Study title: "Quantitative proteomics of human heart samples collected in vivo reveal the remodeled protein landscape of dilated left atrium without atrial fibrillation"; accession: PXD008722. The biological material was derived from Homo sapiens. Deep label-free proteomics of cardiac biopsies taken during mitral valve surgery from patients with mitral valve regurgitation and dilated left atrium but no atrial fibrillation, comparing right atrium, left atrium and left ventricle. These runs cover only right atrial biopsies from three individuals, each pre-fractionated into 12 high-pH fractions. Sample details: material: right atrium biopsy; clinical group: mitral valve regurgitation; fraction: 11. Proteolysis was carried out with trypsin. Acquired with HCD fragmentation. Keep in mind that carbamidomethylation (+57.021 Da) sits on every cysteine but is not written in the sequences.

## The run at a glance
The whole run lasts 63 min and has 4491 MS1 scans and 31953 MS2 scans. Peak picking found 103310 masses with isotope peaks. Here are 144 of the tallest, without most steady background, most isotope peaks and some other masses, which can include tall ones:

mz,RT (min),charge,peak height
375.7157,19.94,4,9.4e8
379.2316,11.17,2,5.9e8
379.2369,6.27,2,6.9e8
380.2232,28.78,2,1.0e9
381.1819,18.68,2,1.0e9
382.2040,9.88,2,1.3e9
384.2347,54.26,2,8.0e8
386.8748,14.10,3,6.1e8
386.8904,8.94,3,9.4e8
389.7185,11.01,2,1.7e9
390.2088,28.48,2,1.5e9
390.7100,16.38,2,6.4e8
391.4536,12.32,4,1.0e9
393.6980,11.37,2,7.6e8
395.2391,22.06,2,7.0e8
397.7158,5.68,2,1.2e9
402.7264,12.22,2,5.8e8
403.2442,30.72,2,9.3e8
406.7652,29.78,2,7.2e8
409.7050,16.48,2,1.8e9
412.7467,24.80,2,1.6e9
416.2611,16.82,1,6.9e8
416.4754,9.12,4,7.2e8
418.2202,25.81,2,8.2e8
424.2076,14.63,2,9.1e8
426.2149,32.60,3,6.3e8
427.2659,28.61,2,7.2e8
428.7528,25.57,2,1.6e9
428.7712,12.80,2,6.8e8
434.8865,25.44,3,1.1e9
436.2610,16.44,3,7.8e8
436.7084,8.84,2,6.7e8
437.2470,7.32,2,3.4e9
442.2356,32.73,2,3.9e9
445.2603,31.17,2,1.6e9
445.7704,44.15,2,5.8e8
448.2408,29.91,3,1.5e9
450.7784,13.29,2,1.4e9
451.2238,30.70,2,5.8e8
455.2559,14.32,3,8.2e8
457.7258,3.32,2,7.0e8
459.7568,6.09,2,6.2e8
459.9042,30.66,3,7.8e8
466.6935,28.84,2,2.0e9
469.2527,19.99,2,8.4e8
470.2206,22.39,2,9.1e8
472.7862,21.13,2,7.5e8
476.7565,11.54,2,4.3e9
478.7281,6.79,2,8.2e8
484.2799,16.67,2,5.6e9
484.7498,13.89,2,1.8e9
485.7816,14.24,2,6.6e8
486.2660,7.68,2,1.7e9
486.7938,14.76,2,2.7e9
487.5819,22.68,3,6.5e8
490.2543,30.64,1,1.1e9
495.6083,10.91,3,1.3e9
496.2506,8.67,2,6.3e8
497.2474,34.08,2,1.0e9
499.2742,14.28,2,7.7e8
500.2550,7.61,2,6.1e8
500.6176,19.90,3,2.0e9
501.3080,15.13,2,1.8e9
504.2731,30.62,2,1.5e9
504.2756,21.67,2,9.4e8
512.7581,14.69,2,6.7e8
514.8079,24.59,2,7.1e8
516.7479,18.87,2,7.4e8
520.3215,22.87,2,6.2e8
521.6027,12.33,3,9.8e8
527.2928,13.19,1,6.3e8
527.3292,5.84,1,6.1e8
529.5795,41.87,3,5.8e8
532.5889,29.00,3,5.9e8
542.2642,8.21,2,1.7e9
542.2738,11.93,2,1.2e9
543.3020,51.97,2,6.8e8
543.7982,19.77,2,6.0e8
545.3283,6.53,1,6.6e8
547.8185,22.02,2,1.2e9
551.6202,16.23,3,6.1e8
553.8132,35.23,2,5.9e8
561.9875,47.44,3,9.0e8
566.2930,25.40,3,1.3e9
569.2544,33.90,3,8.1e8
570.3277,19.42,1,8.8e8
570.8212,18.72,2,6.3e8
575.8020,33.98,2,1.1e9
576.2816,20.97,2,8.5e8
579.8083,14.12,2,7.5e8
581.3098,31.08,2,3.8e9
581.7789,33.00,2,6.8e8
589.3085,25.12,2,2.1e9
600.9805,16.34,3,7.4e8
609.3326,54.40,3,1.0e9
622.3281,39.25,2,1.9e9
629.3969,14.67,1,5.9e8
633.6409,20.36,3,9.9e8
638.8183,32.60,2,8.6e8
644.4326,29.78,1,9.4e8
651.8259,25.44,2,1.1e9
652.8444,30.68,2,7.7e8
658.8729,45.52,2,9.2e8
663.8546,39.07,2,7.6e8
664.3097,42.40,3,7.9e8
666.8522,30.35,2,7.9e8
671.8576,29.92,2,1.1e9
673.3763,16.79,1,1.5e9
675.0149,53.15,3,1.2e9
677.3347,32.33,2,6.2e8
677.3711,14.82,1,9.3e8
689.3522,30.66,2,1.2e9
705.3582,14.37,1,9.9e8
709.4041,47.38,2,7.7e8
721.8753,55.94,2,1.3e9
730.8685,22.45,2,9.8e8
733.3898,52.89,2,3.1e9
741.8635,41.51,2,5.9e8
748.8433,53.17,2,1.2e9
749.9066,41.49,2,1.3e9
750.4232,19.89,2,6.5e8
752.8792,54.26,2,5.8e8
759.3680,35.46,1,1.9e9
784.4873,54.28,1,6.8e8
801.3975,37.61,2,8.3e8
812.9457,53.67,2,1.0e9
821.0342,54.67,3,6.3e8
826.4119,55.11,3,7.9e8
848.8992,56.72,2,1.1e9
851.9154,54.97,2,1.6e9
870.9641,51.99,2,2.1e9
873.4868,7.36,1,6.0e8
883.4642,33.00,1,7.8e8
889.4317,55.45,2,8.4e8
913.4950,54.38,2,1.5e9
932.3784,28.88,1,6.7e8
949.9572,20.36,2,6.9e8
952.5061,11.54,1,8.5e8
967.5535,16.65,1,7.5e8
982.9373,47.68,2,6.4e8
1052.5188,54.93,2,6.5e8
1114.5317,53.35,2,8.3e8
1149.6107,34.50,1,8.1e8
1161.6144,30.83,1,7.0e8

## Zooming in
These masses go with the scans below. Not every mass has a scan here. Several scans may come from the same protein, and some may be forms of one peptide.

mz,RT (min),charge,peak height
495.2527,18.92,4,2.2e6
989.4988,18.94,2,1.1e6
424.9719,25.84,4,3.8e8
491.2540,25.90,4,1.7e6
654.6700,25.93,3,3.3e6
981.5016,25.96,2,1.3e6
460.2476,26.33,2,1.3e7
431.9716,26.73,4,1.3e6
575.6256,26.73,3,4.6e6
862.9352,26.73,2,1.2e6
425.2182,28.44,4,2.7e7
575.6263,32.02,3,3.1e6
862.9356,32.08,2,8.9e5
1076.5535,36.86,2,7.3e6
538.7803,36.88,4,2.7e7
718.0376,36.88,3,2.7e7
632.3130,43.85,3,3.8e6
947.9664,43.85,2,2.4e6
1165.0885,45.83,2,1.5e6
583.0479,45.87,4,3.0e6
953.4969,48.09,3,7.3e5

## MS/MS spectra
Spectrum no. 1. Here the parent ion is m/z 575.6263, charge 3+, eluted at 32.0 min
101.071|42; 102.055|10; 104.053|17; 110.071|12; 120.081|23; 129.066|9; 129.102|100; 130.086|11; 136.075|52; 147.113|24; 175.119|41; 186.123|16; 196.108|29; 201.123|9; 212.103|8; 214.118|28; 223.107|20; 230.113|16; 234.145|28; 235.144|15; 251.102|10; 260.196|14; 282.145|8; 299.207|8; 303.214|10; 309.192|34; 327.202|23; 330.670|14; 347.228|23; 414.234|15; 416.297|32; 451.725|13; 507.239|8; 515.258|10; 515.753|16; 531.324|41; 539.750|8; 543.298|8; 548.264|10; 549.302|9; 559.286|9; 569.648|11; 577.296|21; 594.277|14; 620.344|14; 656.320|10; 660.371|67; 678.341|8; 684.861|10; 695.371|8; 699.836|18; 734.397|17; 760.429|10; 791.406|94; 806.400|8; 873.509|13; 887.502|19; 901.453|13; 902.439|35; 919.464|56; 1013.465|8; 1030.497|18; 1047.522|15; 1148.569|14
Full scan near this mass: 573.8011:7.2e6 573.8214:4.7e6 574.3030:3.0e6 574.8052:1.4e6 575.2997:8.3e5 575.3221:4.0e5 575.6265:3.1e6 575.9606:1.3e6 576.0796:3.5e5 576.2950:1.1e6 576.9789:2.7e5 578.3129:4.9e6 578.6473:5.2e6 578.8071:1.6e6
Peptide matches: {"[Formyl]-GKLSYTQQMEDLKR": "90%"}
Protein: Myosin-6 (MYH6, P13533)
Annotated peaks: {"175.119": "y1", "303.214": "y2", "416.297": "y3", "531.324": "y4", "660.371": "y5", "791.406": "y6", "919.464": "y7", "1047.522": "y8", "1148.569": "y9", "656.320": "y10^2+", "699.836": "y11^2+", "214.118": "b2", "327.202": "b3", "414.234": "b4", "577.296": "b5", "678.341": "b6", "806.400": "b7", "901.453": "y7-18", "902.439": "y7-17", "451.725": "y7-17^2+", "1030.497": "y8-17", "515.258": "y8-18^2+", "515.753": "y8-17^2+", "196.108": "b2-18", "309.192": "b3-18", "559.286": "b5-18", "330.670": "b6-18^2+", "186.123": "a2", "299.207": "a3", "549.302": "a5", "201.123": "int LS", "212.103": "int TQ-18", "223.107": "int SY-28", "230.113": "int TQ", "251.102": "int SY", "101.071": "immonium Q", "102.055": "immonium E", "104.053": "immonium M", "136.075": "immonium Y"}

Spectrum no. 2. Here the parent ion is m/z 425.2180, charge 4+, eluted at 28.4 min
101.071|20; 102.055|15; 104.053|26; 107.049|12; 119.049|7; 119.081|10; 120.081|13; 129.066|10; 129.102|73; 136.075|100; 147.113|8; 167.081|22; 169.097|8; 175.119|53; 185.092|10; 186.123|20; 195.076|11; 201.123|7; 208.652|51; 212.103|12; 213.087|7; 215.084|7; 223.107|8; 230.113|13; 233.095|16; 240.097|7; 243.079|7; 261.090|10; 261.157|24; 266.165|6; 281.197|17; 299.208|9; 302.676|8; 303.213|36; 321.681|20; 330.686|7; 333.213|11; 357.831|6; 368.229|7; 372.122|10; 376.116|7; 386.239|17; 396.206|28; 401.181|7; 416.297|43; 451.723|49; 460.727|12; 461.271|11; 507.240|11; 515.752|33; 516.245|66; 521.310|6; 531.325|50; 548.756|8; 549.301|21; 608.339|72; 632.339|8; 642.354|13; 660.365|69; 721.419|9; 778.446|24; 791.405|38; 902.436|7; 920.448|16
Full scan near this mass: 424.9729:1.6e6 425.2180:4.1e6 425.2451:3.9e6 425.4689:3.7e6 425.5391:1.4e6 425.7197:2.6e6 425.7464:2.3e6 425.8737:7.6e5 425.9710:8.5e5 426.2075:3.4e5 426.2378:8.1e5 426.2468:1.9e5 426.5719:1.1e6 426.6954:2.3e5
Relative to scan 1, the neutral mass is about 27.01 Da lighter. The peaks in common include that scan's y1, y2, y3, y4, y5 and y6.
Peptide matches: {"GKLSYTQQ[Deamidated]MEDLKR": "98%"}
Protein: Myosin-6 (MYH6, P13533)
Annotated peaks: {"175.119": "y1", "303.213": "y2", "416.297": "y3", "208.652": "y3^2+", "531.325": "y4", "266.165": "y4^2+", "660.365": "y5", "330.686": "y5^2+", "791.405": "y6", "396.206": "y6^2+", "920.448": "y7", "460.727": "y7^2+", "186.123": "b2", "299.208": "b3", "386.239": "b4", "549.301": "b5", "642.354": "y5-18", "321.681": "y5-18^2+", "902.436": "y7-18", "451.723": "y7-18^2+", "515.752": "y8-18^2+", "516.245": "y8-17^2+", "169.097": "b2-17", "281.197": "b3-18", "368.229": "b4-18", "632.339": "b6-18", "521.310": "a5", "201.123": "int LS", "212.103": "int TQ-18", "230.113": "int TQ", "233.095": "int Q[Deamidated]M-28", "261.090": "int Q[Deamidated]M", "376.116": "int MED", "101.071": "immonium Q", "102.055": "immonium E", "104.053": "immonium M", "136.075": "immonium Y"}

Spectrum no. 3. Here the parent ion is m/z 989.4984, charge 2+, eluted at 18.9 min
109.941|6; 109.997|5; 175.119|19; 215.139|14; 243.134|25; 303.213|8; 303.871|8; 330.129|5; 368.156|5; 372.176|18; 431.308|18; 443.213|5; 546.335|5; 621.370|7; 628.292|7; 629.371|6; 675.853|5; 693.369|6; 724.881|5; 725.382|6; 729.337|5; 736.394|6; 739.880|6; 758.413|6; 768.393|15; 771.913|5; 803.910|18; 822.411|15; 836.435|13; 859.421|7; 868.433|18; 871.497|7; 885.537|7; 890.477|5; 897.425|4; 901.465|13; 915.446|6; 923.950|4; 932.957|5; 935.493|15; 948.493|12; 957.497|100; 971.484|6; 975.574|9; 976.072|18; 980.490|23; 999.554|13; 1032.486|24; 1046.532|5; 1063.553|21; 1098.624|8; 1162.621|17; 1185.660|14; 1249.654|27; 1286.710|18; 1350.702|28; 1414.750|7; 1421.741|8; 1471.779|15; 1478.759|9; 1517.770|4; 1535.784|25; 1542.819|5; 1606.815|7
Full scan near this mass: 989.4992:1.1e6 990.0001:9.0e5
Peptide matches: {"LEEAGGATSVQIEM[Oxidation]N[Deamidated]KKR": "99%"}
Protein: Myosin-6 (MYH6, P13533) (or a close relative)
Annotated peaks: {"175.119": "y1", "303.213": "y2", "431.308": "y3", "546.335": "y4", "693.369": "y5", "822.411": "y6", "935.493": "y7", "1063.553": "y8", "1162.621": "y9", "1249.654": "y10", "1350.702": "y11", "675.853": "y11^2+", "1421.741": "y12", "1478.759": "y13", "739.880": "y13^2+", "1535.784": "y14", "768.393": "y14^2+", "1606.815": "y15", "803.910": "y15^2+", "868.433": "y16^2+", "932.957": "y17^2+", "243.134": "b2", "372.176": "b3", "443.213": "b4", "628.292": "b7", "729.337": "b8", "915.446": "b10", "629.371": "y5-64", "758.413": "y6-64", "871.497": "y7-64", "999.554": "y8-64", "1046.532": "y8-17", "1098.624": "y9-64", "1185.660": "y10-64", "1286.710": "y11-64", "1471.779": "y14-64", "1517.770": "y14-18", "736.394": "y14-64^2+", "1542.819": "y15-64", "771.913": "y15-64^2+", "836.435": "y16-64^2+", "859.421": "y16-18^2+", "923.950": "y17-18^2+", "897.425": "b10-18", "215.139": "a2", "957.497": "p-64^2+", "980.490": "p-18^2+", "330.129": "int EEA"}

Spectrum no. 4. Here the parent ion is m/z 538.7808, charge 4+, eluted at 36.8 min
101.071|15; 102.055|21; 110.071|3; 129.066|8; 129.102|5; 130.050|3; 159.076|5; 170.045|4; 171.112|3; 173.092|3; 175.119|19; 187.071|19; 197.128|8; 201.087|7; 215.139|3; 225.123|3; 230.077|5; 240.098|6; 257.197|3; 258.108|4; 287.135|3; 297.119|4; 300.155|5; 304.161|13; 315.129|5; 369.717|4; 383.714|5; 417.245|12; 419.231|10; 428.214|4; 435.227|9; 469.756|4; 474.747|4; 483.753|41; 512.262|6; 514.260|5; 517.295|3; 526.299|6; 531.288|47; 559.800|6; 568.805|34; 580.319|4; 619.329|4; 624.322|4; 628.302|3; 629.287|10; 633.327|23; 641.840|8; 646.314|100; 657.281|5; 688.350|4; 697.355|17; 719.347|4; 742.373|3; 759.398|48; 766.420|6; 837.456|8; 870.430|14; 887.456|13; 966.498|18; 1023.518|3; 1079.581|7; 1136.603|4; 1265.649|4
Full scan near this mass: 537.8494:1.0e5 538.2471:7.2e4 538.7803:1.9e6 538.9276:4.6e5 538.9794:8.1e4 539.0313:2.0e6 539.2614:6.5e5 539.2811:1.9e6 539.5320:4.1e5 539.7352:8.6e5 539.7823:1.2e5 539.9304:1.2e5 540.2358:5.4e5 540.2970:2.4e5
Peptide matches: {"KKHADSVAELGEQIDNLQ[Deamidated]R": "99%"}
Protein: Myosin-6 (MYH6, P13533) (or a close relative)
Annotated peaks: {"175.119": "y1", "304.161": "y2", "417.245": "y3", "531.288": "y4", "646.314": "y5", "759.398": "y6", "887.456": "y7", "257.197": "b2", "129.102": "b2^2+", "580.319": "b5", "766.420": "b7", "383.714": "b7^2+", "837.456": "b8", "419.231": "b8^2+", "966.498": "b9", "483.753": "b9^2+", "1079.581": "b10", "1136.603": "b11", "568.805": "b11^2+", "1265.649": "b12", "633.327": "b12^2+", "697.355": "b13^2+", "287.135": "y2-17", "514.260": "y4-17", "628.302": "y5-18", "629.287": "y5-17", "742.373": "y6-17", "870.430": "y7-17", "435.227": "y7-18^2+", "474.747": "b9-18^2+", "559.800": "b11-18^2+", "624.322": "b12-18^2+", "688.350": "b13-18^2+", "159.076": "int AD-28", "171.112": "int VA", "173.092": "int AE-28", "187.071": "int AD", "201.087": "int AE", "230.077": "int DN", "240.098": "int EQ-18", "258.108": "int EQ", "297.119": "int GEQ-18", "300.155": "int VAE", "315.129": "int GEQ", "428.214": "int LGEQ", "101.071": "immonium Q", "102.055": "immonium E", "110.071": "immonium H"}

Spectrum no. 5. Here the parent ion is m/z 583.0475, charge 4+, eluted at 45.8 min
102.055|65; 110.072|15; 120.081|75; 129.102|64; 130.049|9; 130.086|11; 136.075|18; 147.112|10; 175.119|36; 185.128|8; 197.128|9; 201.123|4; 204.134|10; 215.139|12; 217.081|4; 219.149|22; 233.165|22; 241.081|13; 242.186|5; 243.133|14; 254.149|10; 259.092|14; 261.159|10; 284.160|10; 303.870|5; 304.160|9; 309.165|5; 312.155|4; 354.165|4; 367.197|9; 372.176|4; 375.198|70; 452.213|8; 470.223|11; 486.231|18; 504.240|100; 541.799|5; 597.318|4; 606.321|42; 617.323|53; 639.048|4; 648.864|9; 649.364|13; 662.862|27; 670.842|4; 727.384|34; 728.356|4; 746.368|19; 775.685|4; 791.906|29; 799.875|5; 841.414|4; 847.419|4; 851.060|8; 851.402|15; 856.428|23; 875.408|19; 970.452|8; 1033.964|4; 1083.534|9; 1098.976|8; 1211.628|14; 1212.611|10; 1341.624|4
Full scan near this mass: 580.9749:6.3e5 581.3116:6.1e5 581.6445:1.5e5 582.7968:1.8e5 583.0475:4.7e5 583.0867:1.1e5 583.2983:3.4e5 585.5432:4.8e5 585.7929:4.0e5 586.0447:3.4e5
Peptide matches: {"LKENQARIEELEEELEAER with an M+1 precursor": "98%"}
Protein: Myosin-6 (MYH6, P13533)
Annotated peaks: {"175.119": "y1", "304.160": "y2", "375.198": "y3", "504.240": "y4", "617.323": "y5", "309.165": "y5^2+", "746.368": "y6", "875.408": "y7", "242.186": "b2", "541.799": "b9^2+", "1211.628": "b10", "606.321": "b10^2+", "662.862": "b11^2+", "727.384": "b12^2+", "791.906": "b13^2+", "856.428": "b14^2+", "486.231": "y4-18", "728.356": "y6-18", "597.318": "b10-18^2+", "847.419": "b14-18^2+", "215.139": "int IE-28", "241.081": "int EE-18", "243.133": "int IE", "259.092": "int EE", "354.165": "int IEE-18", "372.176": "int IEE", "102.055": "immonium E"}

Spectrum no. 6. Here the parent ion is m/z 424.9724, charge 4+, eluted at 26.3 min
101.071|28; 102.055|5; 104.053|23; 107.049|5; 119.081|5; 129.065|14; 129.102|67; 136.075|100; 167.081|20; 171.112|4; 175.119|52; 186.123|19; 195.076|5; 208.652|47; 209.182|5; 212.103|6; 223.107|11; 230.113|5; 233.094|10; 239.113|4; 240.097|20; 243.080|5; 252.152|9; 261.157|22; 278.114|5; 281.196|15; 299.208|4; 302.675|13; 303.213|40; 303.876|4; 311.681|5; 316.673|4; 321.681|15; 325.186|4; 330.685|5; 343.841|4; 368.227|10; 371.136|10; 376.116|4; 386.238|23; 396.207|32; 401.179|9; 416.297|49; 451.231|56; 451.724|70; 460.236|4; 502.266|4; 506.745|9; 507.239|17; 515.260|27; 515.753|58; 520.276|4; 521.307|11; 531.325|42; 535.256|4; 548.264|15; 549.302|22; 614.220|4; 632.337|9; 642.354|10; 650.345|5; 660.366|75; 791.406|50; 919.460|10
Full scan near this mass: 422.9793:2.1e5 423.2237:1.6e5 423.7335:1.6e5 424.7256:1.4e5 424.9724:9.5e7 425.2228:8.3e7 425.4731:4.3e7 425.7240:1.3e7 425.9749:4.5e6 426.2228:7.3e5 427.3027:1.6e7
Compared with scan 2, this peptide measures about 0.98 Da lighter. The peaks in common include that scan's y2, y3, y3^2+, y4, y5, y5^2+, y6 and y6^2+. Shifted by that mass, divided by the ion's charge: that scan's y7 to 919.460, y7^2+ to 460.236.
Peptide matches: {"GKLSYTQQMEDLKR": "99%"}
Protein: Myosin-6 (MYH6, P13533)
Annotated peaks: {"175.119": "y1", "303.213": "y2", "416.297": "y3", "208.652": "y3^2+", "531.325": "y4", "660.366": "y5", "330.685": "y5^2+", "791.406": "y6", "396.207": "y6^2+", "919.460": "y7", "460.236": "y7^2+", "186.123": "b2", "299.208": "b3", "386.238": "b4", "549.302": "b5", "650.345": "b6", "642.354": "y5-18", "321.681": "y5-18^2+", "451.231": "y7-18^2+", "451.724": "y7-17^2+", "515.260": "y8-18^2+", "515.753": "y8-17^2+", "281.196": "b3-18", "368.227": "b4-18", "632.337": "b6-18", "316.673": "b6-18^2+", "521.307": "a5", "212.103": "int TQ-18", "230.113": "int TQ", "376.116": "int MED", "101.071": "immonium Q", "102.055": "immonium E", "104.053": "immonium M", "136.075": "immonium Y"}

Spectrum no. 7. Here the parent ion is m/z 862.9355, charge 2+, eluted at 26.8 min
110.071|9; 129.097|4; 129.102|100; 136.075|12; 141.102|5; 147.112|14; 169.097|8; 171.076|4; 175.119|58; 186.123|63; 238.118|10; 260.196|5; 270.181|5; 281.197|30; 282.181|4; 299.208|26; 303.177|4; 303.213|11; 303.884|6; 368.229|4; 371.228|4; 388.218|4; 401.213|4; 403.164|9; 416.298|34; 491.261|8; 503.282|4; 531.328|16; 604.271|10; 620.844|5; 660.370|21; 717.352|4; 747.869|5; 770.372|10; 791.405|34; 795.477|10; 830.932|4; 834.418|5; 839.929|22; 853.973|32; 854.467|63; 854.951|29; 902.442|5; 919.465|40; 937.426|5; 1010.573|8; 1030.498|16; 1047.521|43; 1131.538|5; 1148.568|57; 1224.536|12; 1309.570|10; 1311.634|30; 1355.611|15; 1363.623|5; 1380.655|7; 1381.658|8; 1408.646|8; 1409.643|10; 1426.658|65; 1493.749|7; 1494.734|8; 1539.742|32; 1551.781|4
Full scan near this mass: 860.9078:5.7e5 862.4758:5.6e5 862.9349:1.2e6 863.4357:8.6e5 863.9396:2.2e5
Same neutral mass as scan 1, in a different charge state, but 5 min earlier. A modification may sit on another residue here, which would move the fragments between the two sites. Shared peaks include that scan's y2, y3, y4, y5, y6, y7, y8 and y9.
Peptide matches: {"GKLS[Formyl]YTQQMEDLKR": "90%"}
Protein: Myosin-6 (MYH6, P13533)
Annotated peaks: {"175.119": "y1", "303.213": "y2", "416.298": "y3", "531.328": "y4", "660.370": "y5", "791.405": "y6", "919.465": "y7", "1047.521": "y8", "1148.568": "y9", "1311.634": "y10", "1426.658": "y11", "1539.742": "y12", "770.372": "y12^2+", "834.418": "y13^2+", "186.123": "b2", "299.208": "b3", "1309.570": "b11", "902.442": "y7-17", "1030.498": "y8-17", "1131.538": "y9-17", "1408.646": "y11-18", "1409.643": "y11-17", "169.097": "b2-17", "281.197": "b3-18", "282.181": "b3-17", "136.075": "immonium Y"}

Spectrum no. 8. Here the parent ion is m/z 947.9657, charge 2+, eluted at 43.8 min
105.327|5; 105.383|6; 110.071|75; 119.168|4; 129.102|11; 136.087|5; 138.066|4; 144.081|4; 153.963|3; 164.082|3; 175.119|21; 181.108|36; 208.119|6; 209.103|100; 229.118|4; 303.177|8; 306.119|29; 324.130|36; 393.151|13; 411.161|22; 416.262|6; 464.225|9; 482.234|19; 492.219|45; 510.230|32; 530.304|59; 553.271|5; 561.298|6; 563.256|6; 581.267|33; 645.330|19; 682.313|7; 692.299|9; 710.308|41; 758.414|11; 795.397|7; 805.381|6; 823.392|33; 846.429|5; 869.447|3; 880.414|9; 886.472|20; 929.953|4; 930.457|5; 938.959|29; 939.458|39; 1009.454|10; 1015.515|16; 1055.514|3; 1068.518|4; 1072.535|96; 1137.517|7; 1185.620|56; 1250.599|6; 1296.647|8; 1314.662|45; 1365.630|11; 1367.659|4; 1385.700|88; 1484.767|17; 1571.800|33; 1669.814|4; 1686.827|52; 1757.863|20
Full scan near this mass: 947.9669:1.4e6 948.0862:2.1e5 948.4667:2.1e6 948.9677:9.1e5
Peptide matches: {"HADSVAELGEQIDNLQR": "99%"}
Protein: Myosin-6 (MYH6, P13533) (or a close relative)
Annotated peaks: {"175.119": "y1", "303.177": "y2", "416.262": "y3", "530.304": "y4", "645.330": "y5", "758.414": "y6", "886.472": "y7", "1015.515": "y8", "1072.535": "y9", "1185.620": "y10", "1314.662": "y11", "1385.700": "y12", "1484.767": "y13", "1571.800": "y14", "1686.827": "y15", "1757.863": "y16", "209.103": "b2", "324.130": "b3", "411.161": "b4", "510.230": "b5", "581.267": "b6", "710.308": "b7", "823.392": "b8", "880.414": "b9", "1009.454": "b10", "1137.517": "b11", "1250.599": "b12", "1365.630": "b13", "869.447": "y7-17", "1055.514": "y9-17", "1296.647": "y11-18", "1669.814": "y15-17", "306.119": "b3-18", "393.151": "b4-18", "492.219": "b5-18", "563.256": "b6-18", "692.299": "b7-18", "805.381": "b8-18", "181.108": "a2", "482.234": "a5", "553.271": "a6", "682.313": "a7", "795.397": "a8", "938.959": "p-18^2+", "939.458": "p-17^2+", "229.118": "int ID", "110.071": "immonium H"}

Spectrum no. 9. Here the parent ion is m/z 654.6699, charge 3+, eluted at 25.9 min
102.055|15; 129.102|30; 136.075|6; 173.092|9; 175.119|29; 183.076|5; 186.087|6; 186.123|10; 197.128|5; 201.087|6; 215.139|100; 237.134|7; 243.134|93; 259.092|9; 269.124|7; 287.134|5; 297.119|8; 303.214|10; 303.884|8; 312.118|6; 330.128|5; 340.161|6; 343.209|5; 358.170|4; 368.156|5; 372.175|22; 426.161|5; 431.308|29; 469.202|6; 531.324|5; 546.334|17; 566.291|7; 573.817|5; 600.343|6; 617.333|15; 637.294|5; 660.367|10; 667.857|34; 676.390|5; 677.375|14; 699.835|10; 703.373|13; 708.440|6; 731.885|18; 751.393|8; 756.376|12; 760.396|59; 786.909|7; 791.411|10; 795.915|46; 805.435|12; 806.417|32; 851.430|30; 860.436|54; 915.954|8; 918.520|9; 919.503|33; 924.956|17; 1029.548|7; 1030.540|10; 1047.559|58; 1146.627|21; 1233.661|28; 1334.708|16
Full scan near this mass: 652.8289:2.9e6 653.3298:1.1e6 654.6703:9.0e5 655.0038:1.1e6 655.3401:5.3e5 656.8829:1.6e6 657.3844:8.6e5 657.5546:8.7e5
Against scan 3, the neutral mass is about 15.99 Da lighter. Shared peaks include scan 3's b2, b3, y1, y2, y3 and y4. Moved by the same mass: scan 3's y5 to 677.375, y6 to 806.417, y7 to 919.503, y8 to 1047.559, y9 to 1146.627.
Peptide matches: {"LEEAGGATSVQIEMN[Deamidated]KKR": "99%"}
Protein: Myosin-6 (MYH6, P13533) (or a close relative)
Annotated peaks: {"175.119": "y1", "303.214": "y2", "431.308": "y3", "546.334": "y4", "677.375": "y5", "806.417": "y6", "919.503": "y7", "1047.559": "y8", "1146.627": "y9", "573.817": "y9^2+", "1233.661": "y10", "617.333": "y10^2+", "1334.708": "y11", "667.857": "y11^2+", "703.373": "y12^2+", "731.885": "y13^2+", "760.396": "y14^2+", "795.915": "y15^2+", "860.436": "y16^2+", "924.956": "y17^2+", "243.134": "b2", "372.175": "b3", "1029.548": "y8-18", "1030.540": "y8-17", "751.393": "y14-18^2+", "786.909": "y15-18^2+", "851.430": "y16-18^2+", "915.954": "y17-18^2+", "215.139": "a2", "173.092": "int AT", "183.076": "int EA-18", "186.087": "int AGG", "201.087": "int EA", "259.092": "int EE", "287.134": "int GGAT", "312.118": "int EEA-18", "330.128": "int EEA", "102.055": "immonium E"}

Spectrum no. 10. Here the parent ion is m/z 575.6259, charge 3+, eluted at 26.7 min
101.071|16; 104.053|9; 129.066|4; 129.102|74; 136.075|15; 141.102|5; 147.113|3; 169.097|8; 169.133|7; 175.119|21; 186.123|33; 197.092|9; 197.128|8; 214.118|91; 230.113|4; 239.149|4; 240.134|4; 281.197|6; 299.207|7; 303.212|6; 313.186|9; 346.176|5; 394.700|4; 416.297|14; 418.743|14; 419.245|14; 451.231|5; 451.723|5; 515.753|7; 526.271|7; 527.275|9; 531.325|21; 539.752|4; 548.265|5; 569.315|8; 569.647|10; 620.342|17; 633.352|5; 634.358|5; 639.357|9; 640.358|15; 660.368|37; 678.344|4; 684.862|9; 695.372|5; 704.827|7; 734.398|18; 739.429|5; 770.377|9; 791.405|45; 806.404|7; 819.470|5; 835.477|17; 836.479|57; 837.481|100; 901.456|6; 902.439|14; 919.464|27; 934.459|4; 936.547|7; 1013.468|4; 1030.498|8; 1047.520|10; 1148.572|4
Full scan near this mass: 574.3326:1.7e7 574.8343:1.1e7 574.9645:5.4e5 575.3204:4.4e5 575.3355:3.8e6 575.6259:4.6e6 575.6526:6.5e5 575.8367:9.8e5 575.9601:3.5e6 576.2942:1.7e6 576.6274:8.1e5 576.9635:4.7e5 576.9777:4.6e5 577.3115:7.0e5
Same neutral mass as scan 7, in a different charge state and at about the same time. Shared peaks include scan 7's y3, y4, y5, y6, y7, y8, y9 and y12^2+.
Peptide matches: {"GKLS[Formyl]YTQQMEDLKR": "80%", "GKLSYT[Formyl]QQMEDLKR": "5%"}
These differ only in where the modification sits.
Protein: Myosin-6 (MYH6, P13533)
Annotated peaks (best match): {"175.119": "y1", "303.212": "y2", "416.297": "y3", "531.325": "y4", "660.368": "y5", "791.405": "y6", "919.464": "y7", "1047.520": "y8", "1148.572": "y9", "770.377": "y12^2+", "186.123": "b2", "299.207": "b3", "678.344": "b6", "806.404": "b7", "934.459": "b8", "901.456": "y7-18", "902.439": "y7-17", "451.231": "y7-18^2+", "451.723": "y7-17^2+", "1030.498": "y8-17", "515.753": "y8-17^2+", "704.827": "y11-18^2+", "169.097": "b2-17", "281.197": "b3-18", "141.102": "b3-18^2+", "394.700": "b7-18^2+", "101.071": "immonium Q", "104.053": "immonium M", "136.075": "immonium Y"}

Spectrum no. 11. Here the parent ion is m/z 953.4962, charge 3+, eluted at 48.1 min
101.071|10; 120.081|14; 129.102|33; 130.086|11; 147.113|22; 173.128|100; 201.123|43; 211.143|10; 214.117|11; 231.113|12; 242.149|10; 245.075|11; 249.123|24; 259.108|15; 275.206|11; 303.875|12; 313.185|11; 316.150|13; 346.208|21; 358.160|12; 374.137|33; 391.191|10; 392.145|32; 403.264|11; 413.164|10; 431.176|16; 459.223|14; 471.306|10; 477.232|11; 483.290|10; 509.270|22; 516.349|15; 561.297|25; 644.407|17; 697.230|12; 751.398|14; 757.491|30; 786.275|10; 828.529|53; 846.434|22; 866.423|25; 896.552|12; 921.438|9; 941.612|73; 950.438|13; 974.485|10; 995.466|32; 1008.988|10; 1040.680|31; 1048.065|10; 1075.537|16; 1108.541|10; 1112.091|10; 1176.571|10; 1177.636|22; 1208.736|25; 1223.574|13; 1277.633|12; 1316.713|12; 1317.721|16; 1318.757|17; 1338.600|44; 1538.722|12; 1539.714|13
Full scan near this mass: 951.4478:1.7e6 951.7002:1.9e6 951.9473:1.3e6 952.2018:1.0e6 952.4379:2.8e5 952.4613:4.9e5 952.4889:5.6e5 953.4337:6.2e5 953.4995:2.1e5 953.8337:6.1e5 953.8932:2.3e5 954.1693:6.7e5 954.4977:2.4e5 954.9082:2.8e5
Peptide matches: {"EFDINQQNSKIEDEQVLALQLQKK": "90%"}
Protein: Myosin-6 (MYH6, P13533)
Annotated peaks: {"147.113": "y1", "275.206": "y2", "403.264": "y3", "516.349": "y4", "644.407": "y5", "757.491": "y6", "828.529": "y7", "941.612": "y8", "471.306": "y8^2+", "1040.680": "y9", "1177.636": "y20^2+", "392.145": "b3", "129.102": "y1-18", "130.086": "y1-17", "1048.065": "y18-17^2+", "1112.091": "y19-17^2+", "259.108": "b2-18", "374.137": "b3-18", "950.438": "b16-18^2+", "249.123": "a2", "313.185": "int ALQ", "358.160": "int IED", "483.290": "int LQLQ", "101.071": "immonium Q", "120.081": "immonium F"}

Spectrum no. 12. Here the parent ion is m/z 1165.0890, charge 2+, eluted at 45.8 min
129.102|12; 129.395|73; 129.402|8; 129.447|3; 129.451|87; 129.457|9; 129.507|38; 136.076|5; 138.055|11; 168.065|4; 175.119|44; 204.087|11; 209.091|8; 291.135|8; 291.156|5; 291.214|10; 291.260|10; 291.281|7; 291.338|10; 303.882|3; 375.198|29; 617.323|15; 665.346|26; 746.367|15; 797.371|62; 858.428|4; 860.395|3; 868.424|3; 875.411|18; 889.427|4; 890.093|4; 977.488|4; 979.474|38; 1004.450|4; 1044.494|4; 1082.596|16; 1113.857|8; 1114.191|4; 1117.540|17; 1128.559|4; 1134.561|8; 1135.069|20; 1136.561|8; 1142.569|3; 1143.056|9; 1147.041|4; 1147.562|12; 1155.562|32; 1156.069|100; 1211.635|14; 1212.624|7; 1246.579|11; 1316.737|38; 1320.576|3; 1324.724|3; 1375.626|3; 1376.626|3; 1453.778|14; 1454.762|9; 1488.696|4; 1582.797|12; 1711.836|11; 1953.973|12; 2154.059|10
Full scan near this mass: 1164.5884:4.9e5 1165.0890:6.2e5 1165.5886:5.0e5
Peptide matches: {"LKENQARIEELEEELEAER with an M+1 precursor": "99%"}
Protein: Myosin-6 (MYH6, P13533)
Annotated peaks: {"175.119": "y1", "375.198": "y3", "617.323": "y5", "746.367": "y6", "875.411": "y7", "1004.450": "y8", "1117.540": "y9", "1246.579": "y10", "1375.626": "y11", "1488.696": "y12", "858.428": "y14^2+", "979.474": "y16^2+", "1082.596": "b9", "1211.635": "b10", "1324.724": "b11", "1453.778": "b12", "1582.797": "b13", "1711.836": "b14", "1953.973": "b16", "977.488": "b16^2+", "2154.059": "b18", "1156.069": "p-17^2+", "1376.626": "y11 isotope"}

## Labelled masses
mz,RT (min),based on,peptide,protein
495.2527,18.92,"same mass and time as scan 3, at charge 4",LEEAGGATSVQIEM[Oxidation]N[Deamidated]KKR,MYH6 (or a close relative)
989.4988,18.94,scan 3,LEEAGGATSVQIEM[Oxidation]N[Deamidated]KKR,MYH6 (or a close relative)
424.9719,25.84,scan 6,GKLSYTQQMEDLKR,MYH6
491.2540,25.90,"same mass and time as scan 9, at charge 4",LEEAGGATSVQIEMN[Deamidated]KKR,MYH6 (or a close relative)
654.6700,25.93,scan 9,LEEAGGATSVQIEMN[Deamidated]KKR,MYH6 (or a close relative)
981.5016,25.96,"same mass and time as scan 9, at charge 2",LEEAGGATSVQIEMN[Deamidated]KKR,MYH6 (or a close relative)
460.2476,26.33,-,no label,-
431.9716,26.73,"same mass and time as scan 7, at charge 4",GKLS[Formyl]YTQQMEDLKR,MYH6
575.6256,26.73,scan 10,GKLS[Formyl]YTQQMEDLKR (site uncertain),MYH6
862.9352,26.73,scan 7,GKLS[Formyl]YTQQMEDLKR,MYH6
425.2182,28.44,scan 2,GKLSYTQQ[Deamidated]MEDLKR,MYH6
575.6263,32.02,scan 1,[Formyl]-GKLSYTQQMEDLKR,MYH6
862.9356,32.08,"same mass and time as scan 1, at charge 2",[Formyl]-GKLSYTQQMEDLKR,MYH6
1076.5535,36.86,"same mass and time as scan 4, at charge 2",KKHADSVAELGEQIDNLQ[Deamidated]R,MYH6 (or a close relative)
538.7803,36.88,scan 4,KKHADSVAELGEQIDNLQ[Deamidated]R,MYH6 (or a close relative)
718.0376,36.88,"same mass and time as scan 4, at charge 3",KKHADSVAELGEQIDNLQ[Deamidated]R,MYH6 (or a close relative)
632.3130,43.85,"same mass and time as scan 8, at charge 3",HADSVAELGEQIDNLQR,MYH6 (or a close relative)
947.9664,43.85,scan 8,HADSVAELGEQIDNLQR,MYH6 (or a close relative)
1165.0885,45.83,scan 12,LKENQARIEELEEELEAER with an M+1 precursor,MYH6
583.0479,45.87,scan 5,LKENQARIEELEEELEAER with an M+1 precursor,MYH6
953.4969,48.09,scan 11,EFDINQQNSKIEDEQVLALQLQKK,MYH6

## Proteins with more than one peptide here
- Scans 1, 2, 3, 4, 5, 6, 7, 8, 9, 10, 11 and 12: 6 peptides of Myosin-6 (MYH6, P13533). These scans cover residues 1086-1128, 1152-1169, 1196-1214 and 1306-1319 of its 1939 residues. 3 of the peptides could also come from a close relative.